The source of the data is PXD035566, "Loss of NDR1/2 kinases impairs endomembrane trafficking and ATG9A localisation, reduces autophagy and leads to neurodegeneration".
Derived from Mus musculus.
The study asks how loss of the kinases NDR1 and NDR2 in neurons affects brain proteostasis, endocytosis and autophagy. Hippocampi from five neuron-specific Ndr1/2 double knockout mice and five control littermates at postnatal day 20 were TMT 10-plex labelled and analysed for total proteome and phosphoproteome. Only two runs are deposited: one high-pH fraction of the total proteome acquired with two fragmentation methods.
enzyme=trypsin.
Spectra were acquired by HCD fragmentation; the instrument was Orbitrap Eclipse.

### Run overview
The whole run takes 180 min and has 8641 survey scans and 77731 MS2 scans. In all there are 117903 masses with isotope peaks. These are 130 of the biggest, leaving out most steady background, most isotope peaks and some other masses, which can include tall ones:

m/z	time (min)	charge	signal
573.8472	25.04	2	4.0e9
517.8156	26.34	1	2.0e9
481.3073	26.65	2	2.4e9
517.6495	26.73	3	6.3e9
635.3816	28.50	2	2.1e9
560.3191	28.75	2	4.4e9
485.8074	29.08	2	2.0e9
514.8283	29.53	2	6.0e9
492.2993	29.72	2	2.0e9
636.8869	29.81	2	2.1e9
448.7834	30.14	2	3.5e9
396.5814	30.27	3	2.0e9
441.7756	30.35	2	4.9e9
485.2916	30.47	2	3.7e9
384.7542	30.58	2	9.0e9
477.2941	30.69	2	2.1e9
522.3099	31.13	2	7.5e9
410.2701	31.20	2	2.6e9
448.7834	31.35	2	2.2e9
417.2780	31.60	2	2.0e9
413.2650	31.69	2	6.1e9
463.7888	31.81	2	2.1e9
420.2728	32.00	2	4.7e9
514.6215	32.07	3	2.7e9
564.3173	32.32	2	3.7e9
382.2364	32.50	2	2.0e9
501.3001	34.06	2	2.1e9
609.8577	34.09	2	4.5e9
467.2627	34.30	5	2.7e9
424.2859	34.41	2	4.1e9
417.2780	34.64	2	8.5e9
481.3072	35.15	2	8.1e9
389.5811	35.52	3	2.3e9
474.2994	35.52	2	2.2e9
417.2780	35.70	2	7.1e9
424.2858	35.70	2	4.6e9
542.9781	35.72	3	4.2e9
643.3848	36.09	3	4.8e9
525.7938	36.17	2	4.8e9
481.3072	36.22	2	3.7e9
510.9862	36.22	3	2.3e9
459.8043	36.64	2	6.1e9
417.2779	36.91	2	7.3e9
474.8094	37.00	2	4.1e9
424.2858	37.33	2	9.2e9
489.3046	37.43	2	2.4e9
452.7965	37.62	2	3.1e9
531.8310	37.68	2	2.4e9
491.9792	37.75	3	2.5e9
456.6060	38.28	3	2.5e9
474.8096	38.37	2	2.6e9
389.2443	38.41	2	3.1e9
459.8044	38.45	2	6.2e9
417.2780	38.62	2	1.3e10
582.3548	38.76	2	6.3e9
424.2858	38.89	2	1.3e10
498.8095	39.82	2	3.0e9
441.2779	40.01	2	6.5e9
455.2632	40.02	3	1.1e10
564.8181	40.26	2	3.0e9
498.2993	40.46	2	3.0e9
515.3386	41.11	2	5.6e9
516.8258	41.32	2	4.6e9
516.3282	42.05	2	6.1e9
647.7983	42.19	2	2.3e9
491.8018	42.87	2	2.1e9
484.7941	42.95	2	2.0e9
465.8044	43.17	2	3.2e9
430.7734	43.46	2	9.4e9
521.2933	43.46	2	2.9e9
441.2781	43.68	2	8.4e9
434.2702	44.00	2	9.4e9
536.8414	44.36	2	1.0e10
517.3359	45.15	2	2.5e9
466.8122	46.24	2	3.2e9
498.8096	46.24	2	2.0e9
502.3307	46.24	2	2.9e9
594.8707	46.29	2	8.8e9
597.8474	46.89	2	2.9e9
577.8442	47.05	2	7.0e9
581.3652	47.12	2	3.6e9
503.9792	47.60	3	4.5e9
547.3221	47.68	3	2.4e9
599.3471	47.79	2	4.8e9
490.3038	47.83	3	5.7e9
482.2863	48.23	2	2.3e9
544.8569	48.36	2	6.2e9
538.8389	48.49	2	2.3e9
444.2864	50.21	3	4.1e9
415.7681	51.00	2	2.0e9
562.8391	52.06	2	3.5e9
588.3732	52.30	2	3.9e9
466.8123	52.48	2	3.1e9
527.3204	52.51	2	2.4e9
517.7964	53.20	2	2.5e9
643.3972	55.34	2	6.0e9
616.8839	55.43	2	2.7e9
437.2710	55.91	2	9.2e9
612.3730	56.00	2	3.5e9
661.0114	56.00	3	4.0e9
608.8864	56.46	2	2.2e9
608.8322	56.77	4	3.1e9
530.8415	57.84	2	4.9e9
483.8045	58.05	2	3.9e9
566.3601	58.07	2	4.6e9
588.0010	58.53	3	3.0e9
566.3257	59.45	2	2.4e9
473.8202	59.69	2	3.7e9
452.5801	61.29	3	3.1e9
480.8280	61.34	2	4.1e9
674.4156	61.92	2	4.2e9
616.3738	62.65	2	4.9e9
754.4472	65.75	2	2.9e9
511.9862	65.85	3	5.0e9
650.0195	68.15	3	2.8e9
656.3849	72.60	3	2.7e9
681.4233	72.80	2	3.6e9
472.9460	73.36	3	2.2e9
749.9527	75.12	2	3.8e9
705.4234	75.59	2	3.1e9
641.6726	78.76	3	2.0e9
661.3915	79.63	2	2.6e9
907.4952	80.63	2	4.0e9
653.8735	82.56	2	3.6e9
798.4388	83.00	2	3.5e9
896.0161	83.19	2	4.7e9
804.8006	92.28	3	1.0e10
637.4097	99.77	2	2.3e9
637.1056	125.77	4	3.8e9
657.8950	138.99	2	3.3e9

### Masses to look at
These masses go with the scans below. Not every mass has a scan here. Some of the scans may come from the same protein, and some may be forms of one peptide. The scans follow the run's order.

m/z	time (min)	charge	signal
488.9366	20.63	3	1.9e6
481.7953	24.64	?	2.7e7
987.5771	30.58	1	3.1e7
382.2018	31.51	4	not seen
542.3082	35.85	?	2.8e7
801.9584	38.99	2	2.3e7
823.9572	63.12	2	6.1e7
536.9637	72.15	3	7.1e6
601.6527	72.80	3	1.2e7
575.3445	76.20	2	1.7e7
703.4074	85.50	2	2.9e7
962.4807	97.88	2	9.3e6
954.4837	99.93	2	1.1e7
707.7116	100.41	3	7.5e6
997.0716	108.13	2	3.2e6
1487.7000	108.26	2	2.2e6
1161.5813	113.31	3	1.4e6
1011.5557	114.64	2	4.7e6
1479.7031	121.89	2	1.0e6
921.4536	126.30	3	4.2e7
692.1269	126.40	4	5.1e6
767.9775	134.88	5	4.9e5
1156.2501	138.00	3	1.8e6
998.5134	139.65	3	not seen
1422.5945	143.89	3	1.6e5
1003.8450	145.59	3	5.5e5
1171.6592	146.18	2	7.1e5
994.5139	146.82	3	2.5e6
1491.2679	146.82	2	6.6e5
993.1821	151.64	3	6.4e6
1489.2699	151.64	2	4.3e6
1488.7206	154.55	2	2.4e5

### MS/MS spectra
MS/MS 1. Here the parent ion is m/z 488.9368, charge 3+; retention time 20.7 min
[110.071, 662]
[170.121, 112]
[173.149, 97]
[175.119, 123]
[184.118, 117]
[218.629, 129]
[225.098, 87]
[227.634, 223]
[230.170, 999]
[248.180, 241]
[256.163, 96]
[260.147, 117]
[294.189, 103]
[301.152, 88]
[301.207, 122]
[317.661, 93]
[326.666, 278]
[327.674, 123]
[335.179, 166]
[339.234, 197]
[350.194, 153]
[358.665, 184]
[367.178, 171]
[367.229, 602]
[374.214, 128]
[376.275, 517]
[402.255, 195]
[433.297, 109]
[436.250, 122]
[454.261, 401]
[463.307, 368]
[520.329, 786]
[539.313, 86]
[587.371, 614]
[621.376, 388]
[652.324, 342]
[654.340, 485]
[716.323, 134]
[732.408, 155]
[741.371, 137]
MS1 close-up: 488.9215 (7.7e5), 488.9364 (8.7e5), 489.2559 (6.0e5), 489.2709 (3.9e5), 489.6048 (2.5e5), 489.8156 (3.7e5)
Ranked matches:
1. [+229.1629]-ATHDSHPGGK[+229.1629]	confident, 99%
Assignments: immonium H = 110.071, whole tag = 230.170, y4^2 = 294.189, b1 = 301.207, b4^2 = 327.674, y1 = 376.275, b2 = 402.255, y2 = 433.297, b3 = 539.313, y4 = 587.371, b4 = 654.340, b5 = 741.371

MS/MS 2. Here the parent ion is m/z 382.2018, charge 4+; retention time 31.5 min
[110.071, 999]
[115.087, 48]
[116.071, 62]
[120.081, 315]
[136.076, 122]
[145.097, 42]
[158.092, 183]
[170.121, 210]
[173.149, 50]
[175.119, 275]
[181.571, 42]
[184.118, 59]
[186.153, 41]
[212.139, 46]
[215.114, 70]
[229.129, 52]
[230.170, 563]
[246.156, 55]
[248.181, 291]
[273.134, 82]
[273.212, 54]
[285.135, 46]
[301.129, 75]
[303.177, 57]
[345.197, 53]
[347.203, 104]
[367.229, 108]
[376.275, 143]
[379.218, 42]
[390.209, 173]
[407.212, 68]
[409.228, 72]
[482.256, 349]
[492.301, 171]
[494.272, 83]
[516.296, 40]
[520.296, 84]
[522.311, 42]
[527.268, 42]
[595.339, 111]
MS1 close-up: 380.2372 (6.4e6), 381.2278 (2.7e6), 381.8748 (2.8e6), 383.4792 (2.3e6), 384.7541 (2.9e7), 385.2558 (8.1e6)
Ranked matches:
1. [+229.1629]-HDLHYHFTAR	confident, 99%
Assignments: immonium H = 110.071, immonium F = 120.081, immonium Y = 136.076, y1-NH3 = 158.092, y1 = 175.119, b1^2 = 184.118, y2-NH3 = 229.129, whole tag = 230.170, y2 = 246.156, HY-CO internal = 273.134, HF internal = 285.135, HY internal = 301.129, y3 = 347.203, b1 = 367.229, b2 = 482.256, y4 = 494.272, b3 = 595.339

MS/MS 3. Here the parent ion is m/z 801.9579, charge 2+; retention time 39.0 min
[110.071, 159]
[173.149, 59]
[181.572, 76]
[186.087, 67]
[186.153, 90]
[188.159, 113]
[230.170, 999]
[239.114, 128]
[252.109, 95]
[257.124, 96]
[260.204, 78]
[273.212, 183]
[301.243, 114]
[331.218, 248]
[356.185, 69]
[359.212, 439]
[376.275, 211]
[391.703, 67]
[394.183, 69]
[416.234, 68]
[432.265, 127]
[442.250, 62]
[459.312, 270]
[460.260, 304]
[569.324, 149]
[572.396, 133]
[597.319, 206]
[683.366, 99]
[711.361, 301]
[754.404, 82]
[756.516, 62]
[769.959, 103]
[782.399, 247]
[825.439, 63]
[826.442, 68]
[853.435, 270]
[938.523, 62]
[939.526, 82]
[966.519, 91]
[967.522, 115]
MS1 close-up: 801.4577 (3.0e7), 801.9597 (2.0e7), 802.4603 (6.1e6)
Ranked matches:
1. [+229.1629]-ETHNAAIIM[+15.9949]K[+229.1629] selected as M+1	confident, 99%
Assignments: immonium H = 110.071, NA internal = 186.087, whole tag = 230.170, TH internal = 239.114, HN internal = 252.109, NAA internal = 257.124, a1 = 331.218, b1 = 359.212, y1 = 376.275, b5^2 = 391.703, HNAA internal = 394.183, a2 = 432.265, b2-H2O = 442.250, y2-CH4SO = 459.312, b2 = 460.260, a3 = 569.324, y3-CH4SO = 572.396, b3 = 597.319, a4 = 683.366, b4 = 711.361, a5 = 754.404, y5-CH4SO = 756.516, b5 = 782.399, a6 = 825.439, a6 isotope = 826.442, b6 = 853.435, a7 = 938.523, a7 isotope = 939.526, b7 = 966.519, b7 isotope = 967.522

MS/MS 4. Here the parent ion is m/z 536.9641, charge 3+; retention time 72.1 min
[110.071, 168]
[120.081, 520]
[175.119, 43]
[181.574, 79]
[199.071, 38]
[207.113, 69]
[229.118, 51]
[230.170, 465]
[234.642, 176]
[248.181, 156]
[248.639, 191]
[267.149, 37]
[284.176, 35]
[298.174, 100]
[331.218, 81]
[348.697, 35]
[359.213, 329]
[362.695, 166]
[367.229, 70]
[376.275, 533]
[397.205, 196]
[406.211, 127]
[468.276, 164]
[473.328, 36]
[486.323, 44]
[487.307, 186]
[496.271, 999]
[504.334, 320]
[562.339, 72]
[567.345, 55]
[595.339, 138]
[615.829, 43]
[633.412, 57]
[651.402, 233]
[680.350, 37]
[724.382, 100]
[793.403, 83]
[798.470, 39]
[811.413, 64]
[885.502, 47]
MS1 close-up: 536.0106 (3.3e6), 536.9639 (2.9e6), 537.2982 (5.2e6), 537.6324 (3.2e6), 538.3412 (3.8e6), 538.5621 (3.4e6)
Ranked matches:
1. [+229.1629]-EHVESFFQK[+229.1629]	confident, 99%
Assignments: immonium H = 110.071, immonium F = 120.081, VE internal = 229.118, whole tag = 230.170, b2^2 = 248.639, b3^2 = 298.174, a1 = 331.218, b1 = 359.213, b4^2 = 362.695, y1 = 376.275, b5-H2O^2 = 397.205, b5^2 = 406.211, a2 = 468.276, y2-H2O = 486.323, y2-NH3 = 487.307, b2 = 496.271, y2 = 504.334, a3 = 567.345, b3 = 595.339, y3 = 651.402, b4 = 724.382, b5-H2O = 793.403, y4 = 798.470, b5 = 811.413, y5 = 885.502

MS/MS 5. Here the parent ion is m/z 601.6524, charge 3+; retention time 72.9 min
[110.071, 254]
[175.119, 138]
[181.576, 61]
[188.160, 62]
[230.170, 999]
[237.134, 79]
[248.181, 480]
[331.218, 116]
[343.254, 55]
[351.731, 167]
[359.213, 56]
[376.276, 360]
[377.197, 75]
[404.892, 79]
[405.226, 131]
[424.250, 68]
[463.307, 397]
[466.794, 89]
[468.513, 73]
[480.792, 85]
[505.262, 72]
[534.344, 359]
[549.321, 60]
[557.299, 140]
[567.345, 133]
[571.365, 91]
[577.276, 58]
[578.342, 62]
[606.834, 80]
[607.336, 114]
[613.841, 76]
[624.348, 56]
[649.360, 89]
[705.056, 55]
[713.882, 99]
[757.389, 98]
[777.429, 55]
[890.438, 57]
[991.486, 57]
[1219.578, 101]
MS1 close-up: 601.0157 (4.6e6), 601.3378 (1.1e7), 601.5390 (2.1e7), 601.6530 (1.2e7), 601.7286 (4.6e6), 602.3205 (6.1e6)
Ranked matches:
1. [+229.1629]-TPRPMTAELAEAMR	confident, 99%
Assignments: y1 = 175.119, whole tag = 230.170, b1 = 331.218, y3 = 377.197, b8^2 = 557.299, b3-NH3 = 567.345, y5 = 577.276, b9^2 = 613.841, b10^2 = 649.360, b11^2 = 713.882, y8 = 890.438, y9 = 991.486, y11 = 1219.578

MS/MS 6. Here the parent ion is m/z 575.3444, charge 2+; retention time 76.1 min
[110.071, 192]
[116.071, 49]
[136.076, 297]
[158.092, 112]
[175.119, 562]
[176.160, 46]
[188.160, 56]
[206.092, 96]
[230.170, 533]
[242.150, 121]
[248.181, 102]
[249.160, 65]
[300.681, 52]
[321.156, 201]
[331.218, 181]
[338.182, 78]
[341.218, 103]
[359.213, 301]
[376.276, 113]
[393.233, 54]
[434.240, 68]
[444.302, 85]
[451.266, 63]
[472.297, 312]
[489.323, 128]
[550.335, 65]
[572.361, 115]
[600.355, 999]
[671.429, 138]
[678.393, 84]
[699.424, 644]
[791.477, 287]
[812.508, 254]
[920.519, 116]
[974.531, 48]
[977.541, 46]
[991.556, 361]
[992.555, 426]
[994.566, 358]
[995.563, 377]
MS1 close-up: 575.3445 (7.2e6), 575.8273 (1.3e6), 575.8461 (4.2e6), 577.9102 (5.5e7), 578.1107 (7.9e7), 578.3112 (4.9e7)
Ranked matches:
1. [+229.1629]-ELQVLYR	confident, 99%
Assignments: immonium Y = 136.076, y1-NH3 = 158.092, y1 = 175.119, whole tag = 230.170, LQ internal = 242.150, y2-NH3 = 321.156, a1 = 331.218, y2 = 338.182, LQV internal = 341.218, b1 = 359.213, y3-NH3 = 434.240, a2 = 444.302, y3 = 451.266, b2 = 472.297, y4 = 550.335, a3 = 572.361, b3 = 600.355, a4 = 671.429, y5 = 678.393, b4 = 699.424, y6 = 791.477, b5 = 812.508

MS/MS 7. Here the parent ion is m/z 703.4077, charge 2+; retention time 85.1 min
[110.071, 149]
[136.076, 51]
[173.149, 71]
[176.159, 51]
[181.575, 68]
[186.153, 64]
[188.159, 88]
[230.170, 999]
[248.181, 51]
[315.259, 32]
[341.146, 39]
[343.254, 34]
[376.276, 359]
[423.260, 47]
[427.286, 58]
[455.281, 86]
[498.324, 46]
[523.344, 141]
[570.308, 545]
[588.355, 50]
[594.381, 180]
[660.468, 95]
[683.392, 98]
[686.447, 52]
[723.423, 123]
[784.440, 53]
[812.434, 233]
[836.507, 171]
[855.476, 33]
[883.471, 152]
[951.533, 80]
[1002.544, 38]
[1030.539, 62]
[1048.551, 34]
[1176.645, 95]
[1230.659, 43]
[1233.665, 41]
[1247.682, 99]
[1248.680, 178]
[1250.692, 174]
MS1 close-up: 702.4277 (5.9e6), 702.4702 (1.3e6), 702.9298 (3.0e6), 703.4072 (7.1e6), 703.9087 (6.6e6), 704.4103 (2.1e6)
Ranked matches:
1. [+229.1629]-PQDIEAFK[+229.1629]	probable, 90%
Assignments: whole tag = 230.170, y1 = 376.276, a2 = 427.286, b2 = 455.281, y2 = 523.344, b3 = 570.308, y3 = 594.381, b4 = 683.392, y4 = 723.423, a5 = 784.440, b5 = 812.434, y5 = 836.507, a6 = 855.476, b6 = 883.471, y6 = 951.533, a7 = 1002.544, b7 = 1030.539

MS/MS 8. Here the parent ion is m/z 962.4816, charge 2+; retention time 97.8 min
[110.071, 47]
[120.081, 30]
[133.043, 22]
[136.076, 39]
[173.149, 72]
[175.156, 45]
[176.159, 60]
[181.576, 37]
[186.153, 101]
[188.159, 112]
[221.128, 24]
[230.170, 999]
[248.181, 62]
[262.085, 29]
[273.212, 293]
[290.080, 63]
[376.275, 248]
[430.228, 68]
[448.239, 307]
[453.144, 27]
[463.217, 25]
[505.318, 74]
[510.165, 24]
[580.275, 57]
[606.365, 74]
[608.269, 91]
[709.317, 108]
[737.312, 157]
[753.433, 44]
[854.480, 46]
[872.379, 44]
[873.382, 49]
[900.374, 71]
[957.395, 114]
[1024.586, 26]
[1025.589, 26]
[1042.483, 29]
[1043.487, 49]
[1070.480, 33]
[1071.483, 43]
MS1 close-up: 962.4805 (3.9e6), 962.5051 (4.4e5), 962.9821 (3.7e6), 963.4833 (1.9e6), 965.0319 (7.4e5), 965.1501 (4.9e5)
Ranked matches:
1. [+229.1629]-W[+31.9898]C[+57.0215]EYGLTFTEK[+229.1629]	probable, 90%
Assignments: immonium F = 120.081, immonium C(cam) = 133.043, immonium Y = 136.076, whole tag = 230.170, y1 = 376.275, b1 = 448.239, C[+57.0215]EY internal = 453.144, EYGL internal = 463.217, y2 = 505.318, C[+57.0215]EYG internal = 510.165, a2 = 580.275, y3 = 606.365, b2 = 608.269, a3 = 709.317, b3 = 737.312, y4 = 753.433, y5 = 854.480, a4 = 872.379, a4 isotope = 873.382, b4 = 900.374, b5 = 957.395, y7 = 1024.586, y7 isotope = 1025.589, a6 = 1042.483, b6 = 1070.480, b6 isotope = 1071.483

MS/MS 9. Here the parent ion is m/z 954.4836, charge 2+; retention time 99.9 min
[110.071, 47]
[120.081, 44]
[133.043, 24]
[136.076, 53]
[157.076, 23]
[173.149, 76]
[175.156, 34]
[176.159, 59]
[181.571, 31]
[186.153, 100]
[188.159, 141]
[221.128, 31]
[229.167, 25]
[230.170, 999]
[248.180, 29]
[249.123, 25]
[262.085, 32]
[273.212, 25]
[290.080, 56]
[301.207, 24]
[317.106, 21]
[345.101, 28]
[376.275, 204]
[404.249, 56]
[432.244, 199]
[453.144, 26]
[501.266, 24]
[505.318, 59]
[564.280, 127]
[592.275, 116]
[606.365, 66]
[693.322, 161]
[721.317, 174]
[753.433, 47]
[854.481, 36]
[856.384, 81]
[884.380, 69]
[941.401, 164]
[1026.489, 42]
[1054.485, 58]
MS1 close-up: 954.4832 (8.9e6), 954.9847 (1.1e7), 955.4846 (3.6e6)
Compared with scan 8, this peptide measures about 16.00 Da lighter. Shared peaks include that scan's y1, y2, y3, y4 and y5. Moved by the same mass: that scan's b1 to 432.244, b2 to 592.275, b3 to 721.317, b4 to 884.380, b5 to 941.401.
Ranked matches:
1. [+229.1629]-W[+15.9949]C[+57.0215]EYGLTFTEK[+229.1629]	probable, 90%
Assignments: immonium F = 120.081, immonium C(cam) = 133.043, immonium Y = 136.076, TF-CO internal = 221.128, whole tag = 230.170, TF internal = 249.123, C[+57.0215]E-CO internal = 262.085, C[+57.0215]E internal = 290.080, y1 = 376.275, a1 = 404.249, b1 = 432.244, C[+57.0215]EY internal = 453.144, y2 = 505.318, a2 = 564.280, b2 = 592.275, y3 = 606.365, a3 = 693.322, b3 = 721.317, y4 = 753.433, y5 = 854.481, a4 = 856.384, b4 = 884.380, b5 = 941.401, a6 = 1026.489, b6 = 1054.485

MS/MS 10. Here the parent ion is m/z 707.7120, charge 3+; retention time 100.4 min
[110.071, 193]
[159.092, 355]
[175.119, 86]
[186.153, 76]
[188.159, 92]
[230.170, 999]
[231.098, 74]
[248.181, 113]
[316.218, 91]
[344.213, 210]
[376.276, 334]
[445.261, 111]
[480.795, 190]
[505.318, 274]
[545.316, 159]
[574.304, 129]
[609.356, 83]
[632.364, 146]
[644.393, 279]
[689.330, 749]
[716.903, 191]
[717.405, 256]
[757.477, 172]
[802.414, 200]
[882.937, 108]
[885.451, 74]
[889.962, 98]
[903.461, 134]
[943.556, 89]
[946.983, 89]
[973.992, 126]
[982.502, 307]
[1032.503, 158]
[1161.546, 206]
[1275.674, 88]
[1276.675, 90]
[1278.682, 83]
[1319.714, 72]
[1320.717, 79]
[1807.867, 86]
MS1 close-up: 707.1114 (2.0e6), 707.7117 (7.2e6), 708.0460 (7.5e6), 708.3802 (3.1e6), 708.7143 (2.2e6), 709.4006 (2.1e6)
Ranked matches:
1. [+229.1629]-NTEDLTEEWLREK[+229.1629]	confident, 99%
Assignments: immonium W = 159.092, whole tag = 230.170, TE internal = 231.098, a1 = 316.218, b1 = 344.213, y1 = 376.276, b2 = 445.261, y5^2 = 480.795, y2 = 505.318, y6^2 = 545.316, b3 = 574.304, y3-NH3 = 644.393, b4 = 689.330, y9^2 = 716.903, y9^2 isotope = 717.405, y4-NH3 = 757.477, b5 = 802.414, b6-H2O = 885.451, b6 = 903.461, y5-NH3 = 943.556, b7 = 1032.503, b8 = 1161.546, y8 = 1319.714, y8 isotope = 1320.717

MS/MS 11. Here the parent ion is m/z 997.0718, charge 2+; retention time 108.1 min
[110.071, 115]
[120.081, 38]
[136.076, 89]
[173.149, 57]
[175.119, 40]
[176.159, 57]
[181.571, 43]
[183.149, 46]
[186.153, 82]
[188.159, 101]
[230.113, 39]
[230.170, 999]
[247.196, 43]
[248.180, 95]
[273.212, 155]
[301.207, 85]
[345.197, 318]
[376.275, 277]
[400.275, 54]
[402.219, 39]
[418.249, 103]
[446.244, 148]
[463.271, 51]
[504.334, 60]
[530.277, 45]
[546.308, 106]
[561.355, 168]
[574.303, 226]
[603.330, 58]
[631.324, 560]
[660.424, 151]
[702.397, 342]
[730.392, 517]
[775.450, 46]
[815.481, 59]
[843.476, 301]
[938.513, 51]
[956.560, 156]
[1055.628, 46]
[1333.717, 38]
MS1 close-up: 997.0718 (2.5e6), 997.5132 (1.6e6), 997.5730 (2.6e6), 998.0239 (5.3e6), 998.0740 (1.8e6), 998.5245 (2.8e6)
Ranked matches:
1. [+229.1629]-DTQGVILVYDVGQK[+229.1629]	confident, 99%
Assignments: immonium Y = 136.076, TQ internal = 230.113, whole tag = 230.170, b1 = 345.197, y1 = 376.275, a2 = 418.249, b2 = 446.244, y2 = 504.334, a3 = 546.308, y3 = 561.355, b3 = 574.303, a4 = 603.330, b4 = 631.324, y4 = 660.424, a5 = 702.397, b5 = 730.392, y5 = 775.450, a6 = 815.481, b6 = 843.476, y6 = 938.513, b7 = 956.560, b8 = 1055.628, b10 = 1333.717

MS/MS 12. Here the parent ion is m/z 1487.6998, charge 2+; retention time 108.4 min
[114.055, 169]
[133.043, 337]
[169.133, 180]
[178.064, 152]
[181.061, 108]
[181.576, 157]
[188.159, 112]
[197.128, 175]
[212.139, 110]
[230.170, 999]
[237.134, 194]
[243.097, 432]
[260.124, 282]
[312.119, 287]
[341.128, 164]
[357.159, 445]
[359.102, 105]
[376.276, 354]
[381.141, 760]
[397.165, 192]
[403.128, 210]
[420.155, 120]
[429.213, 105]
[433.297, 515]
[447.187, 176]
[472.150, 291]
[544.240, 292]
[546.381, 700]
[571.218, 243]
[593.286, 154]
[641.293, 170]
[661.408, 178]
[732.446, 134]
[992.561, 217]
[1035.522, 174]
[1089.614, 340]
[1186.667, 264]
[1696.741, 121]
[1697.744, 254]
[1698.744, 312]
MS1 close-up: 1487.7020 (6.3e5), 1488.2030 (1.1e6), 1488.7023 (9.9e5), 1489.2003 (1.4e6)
Ranked matches:
1. [+42.0106]-AEC[+57.0215]C[+57.0215]VPVC[+57.0215]PRPM[+15.9949]C[+57.0215]IPPPYADLGK[+229.1629]	confident, 99%
Assignments: b1 = 114.055, immonium C(cam) = 133.043, whole tag = 230.170, b2 = 243.097, C[+57.0215]VP internal = 357.159, y1 = 376.276, b3 = 403.128, PPYA internal = 429.213, y2 = 433.297, PYAD internal = 447.187, PPYAD internal = 544.240, y3 = 546.381, PPPYAD internal = 641.293, y4 = 661.408, y5 = 732.446, y7 = 992.561, y8 = 1089.614, y9 = 1186.667

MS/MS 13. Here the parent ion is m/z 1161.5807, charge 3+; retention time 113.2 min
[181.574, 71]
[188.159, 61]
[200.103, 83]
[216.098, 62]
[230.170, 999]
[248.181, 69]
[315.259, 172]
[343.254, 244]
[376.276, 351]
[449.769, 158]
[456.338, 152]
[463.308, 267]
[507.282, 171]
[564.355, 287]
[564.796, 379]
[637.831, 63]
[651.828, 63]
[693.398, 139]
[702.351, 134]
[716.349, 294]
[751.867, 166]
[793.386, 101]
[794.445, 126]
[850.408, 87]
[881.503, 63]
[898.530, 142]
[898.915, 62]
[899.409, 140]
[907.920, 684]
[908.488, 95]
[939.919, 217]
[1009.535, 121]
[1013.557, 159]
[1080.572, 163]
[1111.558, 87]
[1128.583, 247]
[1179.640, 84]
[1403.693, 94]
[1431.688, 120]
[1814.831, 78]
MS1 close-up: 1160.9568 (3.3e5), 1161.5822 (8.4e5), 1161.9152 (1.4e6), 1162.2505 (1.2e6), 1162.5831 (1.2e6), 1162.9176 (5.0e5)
Ranked matches:
1. [+229.1629]-ILGRNDDDSSEAM[+15.9949]NDILAQVATNTETSK[+229.1629]	confident, 99%
Assignments: AQ internal = 200.103, TN internal = 216.098, whole tag = 230.170, a1 = 315.259, b1 = 343.254, y1 = 376.276, b6^2 = 449.769, b2 = 456.338, y2 = 463.308, b7^2 = 507.282, y3 = 564.355, b8^2 = 564.796, b10^2 = 651.828, y4 = 693.398, b11^2 = 716.349, b12^2 = 751.867, y5 = 794.445, b6-NH3 = 881.503, b6 = 898.530, y6 = 908.488, b15^2 = 939.919, y7 = 1009.535, b7 = 1013.557, y8 = 1080.572, b8-NH3 = 1111.558, b8 = 1128.583, y9 = 1179.640, a11 = 1403.693, b11 = 1431.688, b15-CH4SO = 1814.831

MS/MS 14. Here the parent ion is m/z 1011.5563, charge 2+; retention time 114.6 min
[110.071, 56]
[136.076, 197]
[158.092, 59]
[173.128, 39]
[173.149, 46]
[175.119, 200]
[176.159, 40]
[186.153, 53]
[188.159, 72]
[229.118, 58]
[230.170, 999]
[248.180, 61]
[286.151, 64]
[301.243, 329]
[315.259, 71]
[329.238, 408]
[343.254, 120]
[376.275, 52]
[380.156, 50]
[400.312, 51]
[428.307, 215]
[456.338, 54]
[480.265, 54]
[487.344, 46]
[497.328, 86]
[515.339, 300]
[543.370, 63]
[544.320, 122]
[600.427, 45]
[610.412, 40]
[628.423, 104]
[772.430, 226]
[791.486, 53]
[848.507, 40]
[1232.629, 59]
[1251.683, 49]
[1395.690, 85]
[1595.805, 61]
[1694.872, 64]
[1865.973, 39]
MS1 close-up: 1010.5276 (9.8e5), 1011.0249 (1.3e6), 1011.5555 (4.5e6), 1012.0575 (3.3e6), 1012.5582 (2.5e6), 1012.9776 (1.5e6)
Ranked matches:
1. [+229.1629]-VVSIYGSSIDVELQQR	confident, 99%
Assignments: immonium Y = 136.076, y1-NH3 = 158.092, y1 = 175.119, ID internal = 229.118, whole tag = 230.170, y2-NH3 = 286.151, a1 = 301.243, b1 = 329.238, a2 = 400.312, b2 = 428.307, a3 = 487.344, b3-H2O = 497.328, b3 = 515.339, y4 = 544.320, a4 = 600.427, b4-H2O = 610.412, b4 = 628.423, y6 = 772.430, b5 = 791.486, b6 = 848.507

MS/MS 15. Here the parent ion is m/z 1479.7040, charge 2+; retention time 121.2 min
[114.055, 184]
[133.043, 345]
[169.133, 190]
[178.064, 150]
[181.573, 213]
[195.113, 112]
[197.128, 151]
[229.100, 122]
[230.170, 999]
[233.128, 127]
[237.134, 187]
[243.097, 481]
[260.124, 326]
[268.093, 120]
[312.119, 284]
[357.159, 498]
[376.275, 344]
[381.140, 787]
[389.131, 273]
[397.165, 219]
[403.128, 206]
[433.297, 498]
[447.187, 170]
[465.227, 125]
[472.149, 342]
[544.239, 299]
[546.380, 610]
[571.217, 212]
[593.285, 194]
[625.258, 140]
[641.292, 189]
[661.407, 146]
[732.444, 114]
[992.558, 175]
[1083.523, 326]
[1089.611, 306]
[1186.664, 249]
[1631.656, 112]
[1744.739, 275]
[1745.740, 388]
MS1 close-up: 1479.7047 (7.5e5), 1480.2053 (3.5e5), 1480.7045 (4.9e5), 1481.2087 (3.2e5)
Against scan 12, this peptide measures about 15.99 Da lighter. Shared peaks include that scan's y1, y2, y3, y4, y5, y7, y8 and y9.
Ranked matches:
1. [+42.0106]-AEC[+57.0215]C[+57.0215]VPVC[+57.0215]PRPMC[+57.0215]IPPPYADLGK[+229.1629]	confident, 99%
Assignments: b1 = 114.055, immonium C(cam) = 133.043, whole tag = 230.170, b2 = 243.097, C[+57.0215]VP internal = 357.159, y1 = 376.275, PMC[+57.0215] internal = 389.131, b3 = 403.128, y2 = 433.297, PYAD internal = 447.187, PPYAD internal = 544.239, y3 = 546.380, PPPYAD internal = 641.292, y4 = 661.407, y5 = 732.444, y7 = 992.558, y8 = 1089.611, y9 = 1186.664

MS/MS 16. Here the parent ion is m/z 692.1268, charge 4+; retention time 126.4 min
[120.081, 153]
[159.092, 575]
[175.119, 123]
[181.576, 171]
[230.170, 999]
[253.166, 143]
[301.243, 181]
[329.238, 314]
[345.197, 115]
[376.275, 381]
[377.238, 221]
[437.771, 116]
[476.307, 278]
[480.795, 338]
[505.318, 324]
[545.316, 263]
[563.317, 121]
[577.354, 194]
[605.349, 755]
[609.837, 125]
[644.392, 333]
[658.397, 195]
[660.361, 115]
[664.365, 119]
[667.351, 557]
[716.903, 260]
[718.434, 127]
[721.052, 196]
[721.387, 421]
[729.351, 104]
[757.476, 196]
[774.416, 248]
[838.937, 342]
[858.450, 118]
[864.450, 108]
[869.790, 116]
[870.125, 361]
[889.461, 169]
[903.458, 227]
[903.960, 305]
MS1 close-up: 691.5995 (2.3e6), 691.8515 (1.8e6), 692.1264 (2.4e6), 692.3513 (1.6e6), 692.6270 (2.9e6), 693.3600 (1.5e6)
Compared with scan 10, this peptide measures about 644.36 Da heavier. The peaks in common include that scan's y1, y2, y5^2 and y9^2.
Ranked matches:
1. [+229.1629]-VFEIRNTEDLTEEWLREK[+229.1629]	confident, 99%
Assignments: immonium F = 120.081, immonium W = 159.092, whole tag = 230.170, y2^2 = 253.166, a1 = 301.243, b1 = 329.238, y1 = 376.275, b5^2 = 437.771, b2 = 476.307, y5^2 = 480.795, y2 = 505.318, b7^2 = 545.316, a3 = 577.354, b3 = 605.349, b8^2 = 609.837, y3-NH3 = 644.392, y8^2 = 660.361, b9^2 = 667.351, y9^2 = 716.903, b4 = 718.434, y15^3 = 721.052, y15^3 isotope = 721.387, y4-NH3 = 757.476, b11^2 = 774.416, b12^2 = 838.937, y12^2 = 889.461, b13^2 = 903.458, b13^2 isotope = 903.960

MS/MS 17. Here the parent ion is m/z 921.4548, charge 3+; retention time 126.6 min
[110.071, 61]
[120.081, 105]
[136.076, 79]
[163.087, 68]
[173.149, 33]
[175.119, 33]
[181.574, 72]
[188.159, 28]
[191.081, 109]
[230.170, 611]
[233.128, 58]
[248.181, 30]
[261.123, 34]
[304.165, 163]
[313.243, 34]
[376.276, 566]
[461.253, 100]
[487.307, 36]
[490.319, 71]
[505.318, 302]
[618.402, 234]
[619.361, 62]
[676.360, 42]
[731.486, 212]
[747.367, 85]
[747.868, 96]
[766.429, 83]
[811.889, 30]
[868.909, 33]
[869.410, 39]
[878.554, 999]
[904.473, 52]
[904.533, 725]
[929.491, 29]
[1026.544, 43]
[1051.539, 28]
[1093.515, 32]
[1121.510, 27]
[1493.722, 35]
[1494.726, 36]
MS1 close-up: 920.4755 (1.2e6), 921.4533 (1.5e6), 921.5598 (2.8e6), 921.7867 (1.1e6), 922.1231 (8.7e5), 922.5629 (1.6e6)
Ranked matches:
1. [+229.1629]-SGYRIDFYFDENPYFENK[+229.1629]	confident, 99%
Assignments: immonium F = 120.081, immonium Y = 136.076, whole tag = 230.170, y1 = 376.276, b6^2 = 461.253, y2 = 490.319, y3 = 619.361, b4-NH3 = 676.360, b10^2 = 747.367, b10^2 isotope = 747.868, y4 = 766.429, b11^2 = 811.889, b12^2 = 868.909, b12^2 isotope = 869.410, b6-NH3 = 904.473, y5 = 929.491, y6 = 1026.544, b7-NH3 = 1051.539, b10 = 1493.722, b10 isotope = 1494.726

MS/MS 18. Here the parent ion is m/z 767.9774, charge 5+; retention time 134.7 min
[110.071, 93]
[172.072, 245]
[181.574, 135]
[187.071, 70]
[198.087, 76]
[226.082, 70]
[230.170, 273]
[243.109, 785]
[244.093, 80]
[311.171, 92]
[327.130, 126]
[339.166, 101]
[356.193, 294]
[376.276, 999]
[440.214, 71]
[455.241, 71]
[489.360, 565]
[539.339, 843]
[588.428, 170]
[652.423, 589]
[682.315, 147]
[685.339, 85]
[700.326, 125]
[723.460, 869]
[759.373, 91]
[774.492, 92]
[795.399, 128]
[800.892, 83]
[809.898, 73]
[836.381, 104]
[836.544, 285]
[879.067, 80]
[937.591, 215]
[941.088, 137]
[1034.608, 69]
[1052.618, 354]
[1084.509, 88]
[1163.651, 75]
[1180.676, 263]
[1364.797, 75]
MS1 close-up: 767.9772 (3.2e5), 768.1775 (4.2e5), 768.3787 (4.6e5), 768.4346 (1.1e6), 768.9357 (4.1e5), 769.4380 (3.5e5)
Ranked matches:
1. [+229.1629]-RQHEEPESFFTWFTDHSDAGADELGEVIK[+229.1629]	possible, 60%
2. none of these	possible, 40%
Assignments: immonium H = 110.071, whole tag = 230.170, DAG internal = 244.093, y1 = 376.276, b5^2 = 455.241, y2 = 489.360, y3 = 588.428, b9^2 = 685.339, y5 = 774.492

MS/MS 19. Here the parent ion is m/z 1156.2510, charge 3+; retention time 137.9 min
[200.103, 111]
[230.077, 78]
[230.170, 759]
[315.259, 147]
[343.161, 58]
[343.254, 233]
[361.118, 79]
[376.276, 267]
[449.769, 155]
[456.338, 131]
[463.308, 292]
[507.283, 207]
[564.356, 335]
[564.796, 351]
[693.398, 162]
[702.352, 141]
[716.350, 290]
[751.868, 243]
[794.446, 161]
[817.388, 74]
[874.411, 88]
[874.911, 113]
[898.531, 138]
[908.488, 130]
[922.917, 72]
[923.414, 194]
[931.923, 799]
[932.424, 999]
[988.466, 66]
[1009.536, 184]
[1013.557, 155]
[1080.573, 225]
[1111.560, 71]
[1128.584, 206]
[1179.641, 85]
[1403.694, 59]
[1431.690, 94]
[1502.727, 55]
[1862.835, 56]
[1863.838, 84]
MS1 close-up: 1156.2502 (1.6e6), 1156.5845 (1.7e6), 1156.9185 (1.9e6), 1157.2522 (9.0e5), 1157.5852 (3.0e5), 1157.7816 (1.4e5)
Compared with scan 13, the neutral mass is about 15.99 Da lighter. The peaks in common include that scan's y2, y3, y4, y5, y6, y7, y8 and y9. Moved by the same mass, divided by the ion's charge: that scan's b15^2 to 931.923.
Ranked matches:
1. [+229.1629]-ILGRNDDDSSEAMNDILAQVATNTETSK[+229.1629]	confident, 99%
Assignments: AQ internal = 200.103, ND internal = 230.077, whole tag = 230.170, a1 = 315.259, NDI internal = 343.161, b1 = 343.254, MND internal = 361.118, y1 = 376.276, b6^2 = 449.769, b2 = 456.338, y2 = 463.308, b7^2 = 507.283, y3 = 564.356, b8^2 = 564.796, y4 = 693.398, b11^2 = 716.350, b12^2 = 751.868, y5 = 794.446, b13^2 = 817.388, b14^2 = 874.411, b14^2 isotope = 874.911, b6 = 898.531, y6 = 908.488, b15-H2O^2 = 922.917, b15-NH3^2 = 923.414, b15^2 = 931.923, b15^2 isotope = 932.424, b16^2 = 988.466, y7 = 1009.536, b7 = 1013.557, y8 = 1080.573, b8-NH3 = 1111.560, b8 = 1128.584, y9 = 1179.641, a11 = 1403.694, b11 = 1431.690, b12 = 1502.727, b15 = 1862.835, b15 isotope = 1863.838

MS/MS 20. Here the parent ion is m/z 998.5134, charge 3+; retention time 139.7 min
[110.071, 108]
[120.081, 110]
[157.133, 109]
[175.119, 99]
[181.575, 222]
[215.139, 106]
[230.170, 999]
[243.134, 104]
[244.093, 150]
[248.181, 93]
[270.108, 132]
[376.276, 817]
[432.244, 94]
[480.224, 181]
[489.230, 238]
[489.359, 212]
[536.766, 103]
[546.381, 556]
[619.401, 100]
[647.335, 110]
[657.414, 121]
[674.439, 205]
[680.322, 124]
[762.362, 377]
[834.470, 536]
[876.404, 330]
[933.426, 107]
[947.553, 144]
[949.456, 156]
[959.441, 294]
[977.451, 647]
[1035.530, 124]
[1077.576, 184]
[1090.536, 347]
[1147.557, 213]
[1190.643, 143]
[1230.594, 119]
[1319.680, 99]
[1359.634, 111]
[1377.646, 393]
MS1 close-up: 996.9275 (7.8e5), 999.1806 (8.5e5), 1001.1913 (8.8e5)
Ranked matches:
1. [+229.1629]-W[+15.9949]NTDNTLGTEIAIEDQIC[+57.0215]QGLK[+229.1629]	probable, 90%
Assignments: TL internal = 215.139, whole tag = 230.170, EI internal = 243.134, DQ internal = 244.093, y1 = 376.276, b1 = 432.244, y2 = 489.359, y3 = 546.381, b3 = 647.335, y4-NH3 = 657.414, y4 = 674.439, b4 = 762.362, y5 = 834.470, b5 = 876.404, y6 = 947.553, a6 = 949.456, b6-H2O = 959.441, b6 = 977.451, b7 = 1090.536, b8 = 1147.557, y8 = 1190.643, b9-H2O = 1230.594, y9 = 1319.680, b10-H2O = 1359.634, b10 = 1377.646

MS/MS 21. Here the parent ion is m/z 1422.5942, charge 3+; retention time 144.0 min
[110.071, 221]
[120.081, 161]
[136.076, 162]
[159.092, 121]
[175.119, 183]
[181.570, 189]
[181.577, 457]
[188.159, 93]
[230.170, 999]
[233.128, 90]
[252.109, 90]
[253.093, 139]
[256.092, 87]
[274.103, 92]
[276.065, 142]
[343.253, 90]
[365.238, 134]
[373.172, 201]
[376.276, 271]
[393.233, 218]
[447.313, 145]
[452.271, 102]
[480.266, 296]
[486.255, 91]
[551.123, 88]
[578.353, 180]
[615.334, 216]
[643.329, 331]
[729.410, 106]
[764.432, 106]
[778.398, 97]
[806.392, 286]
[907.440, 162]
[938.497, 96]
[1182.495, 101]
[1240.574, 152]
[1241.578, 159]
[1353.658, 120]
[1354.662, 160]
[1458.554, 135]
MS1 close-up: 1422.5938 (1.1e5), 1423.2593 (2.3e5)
Ranked matches:
1. [+229.1629]-YSYYTC[+57.0215]DC[+57.0215]DLTAFDGPYC[+57.0215]NHDIGGFFETGTWM[+15.9949]R selected as M+1	unlikely, 35%
2. [+229.1629]-YSYYTC[+57.0215]DC[+57.0215]DLTAFDGPYC[+57.0215]NHDIGGFFETGTW[+15.9949]MR selected as M+1	unlikely, 20%
3. none of these	possible, 45%
The doubt is over which residue is modified.
Assignments, taking the likeliest candidate: immonium H = 110.071, immonium F = 120.081, immonium Y = 136.076, immonium W = 159.092, y1 = 175.119, whole tag = 230.170, a1 = 365.238, b1 = 393.233, a2 = 452.271, b2 = 480.266, C[+57.0215]DC[+57.0215]D internal = 551.123, a3 = 615.334, b3 = 643.329, a4 = 778.398, b4 = 806.392, b5 = 907.440, b7 = 1182.495, y11-CH4SO = 1240.574, y11-CH4SO isotope = 1241.578, y12-CH4SO = 1353.658, y12-CH4SO isotope = 1354.662

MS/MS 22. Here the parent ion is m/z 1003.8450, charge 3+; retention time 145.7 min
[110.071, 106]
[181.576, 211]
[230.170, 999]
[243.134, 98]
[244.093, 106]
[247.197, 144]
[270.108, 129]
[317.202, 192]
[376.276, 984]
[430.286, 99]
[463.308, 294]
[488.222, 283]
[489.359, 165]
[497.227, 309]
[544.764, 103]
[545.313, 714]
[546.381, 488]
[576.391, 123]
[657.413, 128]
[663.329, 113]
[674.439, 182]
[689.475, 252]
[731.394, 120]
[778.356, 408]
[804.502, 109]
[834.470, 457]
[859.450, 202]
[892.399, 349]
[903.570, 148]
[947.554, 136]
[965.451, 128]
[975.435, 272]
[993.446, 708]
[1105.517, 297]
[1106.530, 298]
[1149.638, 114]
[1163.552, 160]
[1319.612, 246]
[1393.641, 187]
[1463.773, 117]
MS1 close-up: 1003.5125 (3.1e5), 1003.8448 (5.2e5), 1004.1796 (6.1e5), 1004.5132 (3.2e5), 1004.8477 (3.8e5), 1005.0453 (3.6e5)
Against scan 20, the neutral mass is about 15.99 Da heavier. Shared peaks include that scan's y1, y2, y3, y4, y5 and y6. Shifted by that mass: scan 20's b3 to 663.329, b4 to 778.356, b5 to 892.399, b6 to 993.446, b7 to 1106.530.
Ranked matches:
1. [+229.1629]-W[+31.9898]NTDNTLGTEIAIEDQIC[+57.0215]QGLK[+229.1629]	probable, 85%
2. none of these	unlikely, 15%
Assignments: whole tag = 230.170, EI internal = 243.134, DQ internal = 244.093, y1 = 376.276, y2 = 489.359, y3 = 546.381, y4-NH3 = 657.413, b3 = 663.329, y4 = 674.439, b4 = 778.356, y5 = 834.470, b5 = 892.399, y6 = 947.554, a6 = 965.451, b6-H2O = 975.435, b6 = 993.446, b7 = 1106.530, b8 = 1163.552, b10 = 1393.641

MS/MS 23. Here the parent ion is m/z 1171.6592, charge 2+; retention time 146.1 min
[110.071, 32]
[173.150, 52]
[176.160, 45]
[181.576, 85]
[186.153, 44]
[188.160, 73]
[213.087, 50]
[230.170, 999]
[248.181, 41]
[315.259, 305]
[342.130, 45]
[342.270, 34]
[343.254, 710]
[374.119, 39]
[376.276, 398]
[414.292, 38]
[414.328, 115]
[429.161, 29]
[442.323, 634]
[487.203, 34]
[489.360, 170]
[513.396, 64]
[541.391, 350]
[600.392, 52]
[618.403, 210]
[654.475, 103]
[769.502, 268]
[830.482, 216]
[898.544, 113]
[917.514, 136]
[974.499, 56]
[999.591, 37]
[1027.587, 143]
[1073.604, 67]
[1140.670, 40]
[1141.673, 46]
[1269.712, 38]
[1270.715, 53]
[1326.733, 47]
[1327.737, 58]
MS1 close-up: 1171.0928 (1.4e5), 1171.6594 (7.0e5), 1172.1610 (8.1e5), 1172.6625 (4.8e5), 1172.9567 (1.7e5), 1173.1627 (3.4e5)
Ranked matches:
1. [+229.1629]-LVVLDEELEGVSPDELK[+229.1629]	confident, 99%
Assignments: PD internal = 213.087, whole tag = 230.170, a1 = 315.259, PDE internal = 342.130, b1 = 343.254, DEE internal = 374.119, y1 = 376.276, a2 = 414.328, SPDE internal = 429.161, b2 = 442.323, LDEE internal = 487.203, y2 = 489.360, a3 = 513.396, b3 = 541.391, y3-H2O = 600.392, y3 = 618.403, b4 = 654.475, b5 = 769.502, y5 = 830.482, b6 = 898.544, y6 = 917.514, a7 = 999.591, b7 = 1027.587, y8 = 1073.604, b8 = 1140.670, b8 isotope = 1141.673, b9 = 1269.712, b9 isotope = 1270.715, b10 = 1326.733, b10 isotope = 1327.737

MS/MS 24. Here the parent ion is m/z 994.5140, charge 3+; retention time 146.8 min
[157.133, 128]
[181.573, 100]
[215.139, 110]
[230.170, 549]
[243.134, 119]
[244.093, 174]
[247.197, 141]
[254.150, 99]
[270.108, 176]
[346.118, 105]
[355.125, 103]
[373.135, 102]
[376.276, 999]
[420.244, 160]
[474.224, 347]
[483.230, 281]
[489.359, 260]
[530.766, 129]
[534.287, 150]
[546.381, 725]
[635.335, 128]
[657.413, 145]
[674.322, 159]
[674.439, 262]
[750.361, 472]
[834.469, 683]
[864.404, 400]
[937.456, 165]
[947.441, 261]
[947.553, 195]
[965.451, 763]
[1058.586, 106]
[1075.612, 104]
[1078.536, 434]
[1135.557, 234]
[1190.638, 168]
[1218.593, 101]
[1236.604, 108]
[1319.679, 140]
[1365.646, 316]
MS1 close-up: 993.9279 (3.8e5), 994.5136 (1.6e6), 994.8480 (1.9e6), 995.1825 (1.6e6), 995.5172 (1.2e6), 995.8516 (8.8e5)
Against scan 20, the neutral mass is about 12.00 Da lighter. The peaks in common include scan 20's y1, y2, y3, y4, y5, y6, y8 and y9. Moved by the same mass: that scan's b1 to 420.244, b3 to 635.335, b4 to 750.361, b5 to 864.404, b6 to 965.451.
Ranked matches:
1. [+229.1629]-W[+3.9949]NTDNTLGTEIAIEDQIC[+57.0215]QGLK[+229.1629]	probable, 90%
Assignments: TL internal = 215.139, whole tag = 230.170, EI internal = 243.134, DQ internal = 244.093, C[+57.0215]QG internal = 346.118, EDQ-H2O internal = 355.125, EDQ internal = 373.135, y1 = 376.276, b1 = 420.244, y2 = 489.359, b2 = 534.287, y3 = 546.381, b3 = 635.335, y4-NH3 = 657.413, y4 = 674.439, b4 = 750.361, y5 = 834.469, b5 = 864.404, a6 = 937.456, b6-H2O = 947.441, y6 = 947.553, b6 = 965.451, y7-NH3 = 1058.586, y7 = 1075.612, b7 = 1078.536, b8 = 1135.557, y8 = 1190.638, b9-H2O = 1218.593, b9 = 1236.604, y9 = 1319.679, b10 = 1365.646

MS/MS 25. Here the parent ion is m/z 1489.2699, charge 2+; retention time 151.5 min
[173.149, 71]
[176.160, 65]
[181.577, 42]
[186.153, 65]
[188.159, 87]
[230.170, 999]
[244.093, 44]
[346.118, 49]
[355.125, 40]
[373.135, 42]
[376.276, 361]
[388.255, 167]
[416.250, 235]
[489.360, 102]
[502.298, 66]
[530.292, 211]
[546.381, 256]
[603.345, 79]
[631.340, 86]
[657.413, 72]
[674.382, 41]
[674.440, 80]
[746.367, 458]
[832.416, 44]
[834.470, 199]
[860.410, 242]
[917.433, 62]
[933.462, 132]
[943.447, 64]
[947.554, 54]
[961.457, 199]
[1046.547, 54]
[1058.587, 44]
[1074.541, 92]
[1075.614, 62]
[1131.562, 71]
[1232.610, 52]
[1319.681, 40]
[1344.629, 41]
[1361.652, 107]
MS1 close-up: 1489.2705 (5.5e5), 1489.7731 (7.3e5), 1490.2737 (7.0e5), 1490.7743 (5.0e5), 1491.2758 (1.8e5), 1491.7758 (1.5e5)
Compared with scan 24, the neutral mass is about 3.99 Da lighter. The peaks in common include that scan's y1, y2, y3, y4, y5, y6, y7 and y9. Shifted by that mass: that scan's b1 to 416.250, b2 to 530.292, b3 to 631.340, b4 to 746.367, b5 to 860.410.
Ranked matches:
1. [+229.1629]-WNTDNTLGTEIAIEDQIC[+57.0215]QGLK[+229.1629]	confident, 99%
Assignments: whole tag = 230.170, DQ internal = 244.093, C[+57.0215]QG internal = 346.118, EDQ-H2O internal = 355.125, EDQ internal = 373.135, y1 = 376.276, a1 = 388.255, b1 = 416.250, y2 = 489.360, a2 = 502.298, b2 = 530.292, y3 = 546.381, a3 = 603.345, b3 = 631.340, y4-NH3 = 657.413, y4 = 674.440, b4 = 746.367, a5 = 832.416, y5 = 834.470, b5 = 860.410, a6 = 933.462, b6-H2O = 943.447, y6 = 947.554, b6 = 961.457, a7 = 1046.547, y7-NH3 = 1058.587, b7 = 1074.541, y7 = 1075.614, b8 = 1131.562, b9 = 1232.610, y9 = 1319.681, b10-NH3 = 1344.629, b10 = 1361.652

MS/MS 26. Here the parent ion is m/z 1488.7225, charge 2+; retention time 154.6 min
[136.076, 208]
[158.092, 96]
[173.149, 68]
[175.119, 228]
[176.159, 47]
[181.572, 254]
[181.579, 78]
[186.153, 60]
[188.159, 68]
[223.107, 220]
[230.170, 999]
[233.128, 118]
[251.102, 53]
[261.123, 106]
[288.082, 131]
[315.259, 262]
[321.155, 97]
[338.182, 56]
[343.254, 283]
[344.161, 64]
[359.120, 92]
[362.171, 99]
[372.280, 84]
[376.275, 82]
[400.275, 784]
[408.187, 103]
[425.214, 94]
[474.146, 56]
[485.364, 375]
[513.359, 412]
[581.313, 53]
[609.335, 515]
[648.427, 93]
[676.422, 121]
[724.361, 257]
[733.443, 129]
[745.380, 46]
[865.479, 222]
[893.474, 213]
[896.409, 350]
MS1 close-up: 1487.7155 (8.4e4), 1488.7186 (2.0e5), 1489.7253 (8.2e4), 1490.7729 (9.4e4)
Ranked matches:
1. [+229.1629]-LGIYGC[+57.0215]PYTSSILYFDGDDAISYR selected as M+1	confident, 99%
Assignments: immonium Y = 136.076, y1-NH3 = 158.092, y1 = 175.119, SY-CO internal = 223.107, whole tag = 230.170, PY-CO internal = 233.128, SY internal = 251.102, PY internal = 261.123, DGD internal = 288.082, a1 = 315.259, y2-NH3 = 321.155, y2 = 338.182, b1 = 343.254, PYT-H2O internal = 344.161, GDDA internal = 359.120, PYT internal = 362.171, a2 = 372.280, b2 = 400.275, y3-NH3 = 408.187, y3 = 425.214, a3 = 485.364, b3 = 513.359, y5 = 609.335, a4 = 648.427, b4 = 676.422, y6 = 724.361, b5 = 733.443, a6 = 865.479, b6 = 893.474, y8 = 896.409

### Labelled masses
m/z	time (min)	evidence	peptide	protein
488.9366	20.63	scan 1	[+229.1629]-ATHDSHPGGK[+229.1629]	Cntnap1
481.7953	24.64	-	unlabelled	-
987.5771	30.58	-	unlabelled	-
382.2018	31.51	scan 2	[+229.1629]-HDLHYHFTAR	Cntnap1
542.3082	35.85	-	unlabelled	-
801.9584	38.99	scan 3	[+229.1629]-ETHNAAIIM[+15.9949]K[+229.1629] selected as M+1	Gmfb
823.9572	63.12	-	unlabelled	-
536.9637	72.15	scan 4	[+229.1629]-EHVESFFQK[+229.1629]	Kcnip2
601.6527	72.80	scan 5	[+229.1629]-TPRPMTAELAEAMR	Cntnap1
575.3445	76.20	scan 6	[+229.1629]-ELQVLYR	Kcnip2 (or a close relative)
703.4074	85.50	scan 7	[+229.1629]-PQDIEAFK[+229.1629]	Dlat
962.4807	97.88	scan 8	[+229.1629]-W[+31.9898]C[+57.0215]EYGLTFTEK[+229.1629]	Vdac2
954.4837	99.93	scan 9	[+229.1629]-W[+15.9949]C[+57.0215]EYGLTFTEK[+229.1629]	Vdac2
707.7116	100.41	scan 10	[+229.1629]-NTEDLTEEWLREK[+229.1629]	Gmfb
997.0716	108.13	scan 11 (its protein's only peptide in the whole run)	[+229.1629]-DTQGVILVYDVGQK[+229.1629]	Dnajc27 (rests on one peptide)
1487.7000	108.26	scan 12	[+42.0106]-AEC[+57.0215]C[+57.0215]VPVC[+57.0215]PRPM[+15.9949]C[+57.0215]IPPPYADLGK[+229.1629]	Vdac2
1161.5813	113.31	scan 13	[+229.1629]-ILGRNDDDSSEAM[+15.9949]NDILAQVATNTETSK[+229.1629]	Ap1g1
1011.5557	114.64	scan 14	[+229.1629]-VVSIYGSSIDVELQQR	Ap1g1
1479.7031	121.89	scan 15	[+42.0106]-AEC[+57.0215]C[+57.0215]VPVC[+57.0215]PRPMC[+57.0215]IPPPYADLGK[+229.1629]	Vdac2
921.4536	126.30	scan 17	[+229.1629]-SGYRIDFYFDENPYFENK[+229.1629]	Set
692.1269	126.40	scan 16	[+229.1629]-VFEIRNTEDLTEEWLREK[+229.1629]	Gmfb
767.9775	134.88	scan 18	[+229.1629]-RQHEEPESFFTWFTDHSDAGADELGEVIK[+229.1629] (uncertain)	Set, if the peptide is right
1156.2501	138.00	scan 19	[+229.1629]-ILGRNDDDSSEAMNDILAQVATNTETSK[+229.1629]	Ap1g1
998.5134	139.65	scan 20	[+229.1629]-W[+15.9949]NTDNTLGTEIAIEDQIC[+57.0215]QGLK[+229.1629]	Vdac2
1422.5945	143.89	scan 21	[+229.1629]-YSYYTC[+57.0215]DC[+57.0215]DLTAFDGPYC[+57.0215]NHDIGGFFETGTWM[+15.9949]R selected as M+1 (only a guess)	Cntnap1, if the peptide is right
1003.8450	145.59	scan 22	[+229.1629]-W[+31.9898]NTDNTLGTEIAIEDQIC[+57.0215]QGLK[+229.1629]	Vdac2
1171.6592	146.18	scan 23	[+229.1629]-LVVLDEELEGVSPDELK[+229.1629]	Gmfb
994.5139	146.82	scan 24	[+229.1629]-W[+3.9949]NTDNTLGTEIAIEDQIC[+57.0215]QGLK[+229.1629]	Vdac2
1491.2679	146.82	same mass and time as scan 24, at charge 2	[+229.1629]-W[+3.9949]NTDNTLGTEIAIEDQIC[+57.0215]QGLK[+229.1629]	Vdac2
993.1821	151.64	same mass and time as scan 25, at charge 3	[+229.1629]-WNTDNTLGTEIAIEDQIC[+57.0215]QGLK[+229.1629]	Vdac2
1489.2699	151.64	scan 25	[+229.1629]-WNTDNTLGTEIAIEDQIC[+57.0215]QGLK[+229.1629]	Vdac2
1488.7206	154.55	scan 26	[+229.1629]-LGIYGC[+57.0215]PYTSSILYFDGDDAISYR selected as M+1	Cntnap1

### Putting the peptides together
- Scans 1, 2, 5 and 26: 4 peptides of Contactin-associated protein 1 (Cntnap1, O54991). These scans cover residues 136-145, 164-187, 1228-1241 and 1323-1332 of its 1385 residues. Scan 21 may belong here too.
- Scans 3, 10, 16 and 23: 4 peptides of Glia maturation factor beta (Gmfb, Q9CQI3). These scans cover residues 26-35, 42-58 and 120-137 of its 142 residues.
- Scans 4 and 6: 2 peptides of A-type potassium channel modulatory protein KCNIP2 (Kcnip2, Q9JJ69). These scans cover residues 106-112 and 227-235 of its 270 residues. 1 of the peptides could also come from a close relative.
- Scans 8, 9, 12, 15, 20, 22, 24 and 25: 3 peptides of Non-selective voltage-gated ion channel VDAC2 (Vdac2, Q60930). These scans cover residues 2-24 and 76-108 of its 295 residues.
- Scans 13, 14 and 19: 2 peptides of AP-1 complex subunit gamma-1 (Ap1g1, P22892). These scans cover residues 255-282 and 547-562 of its 822 residues.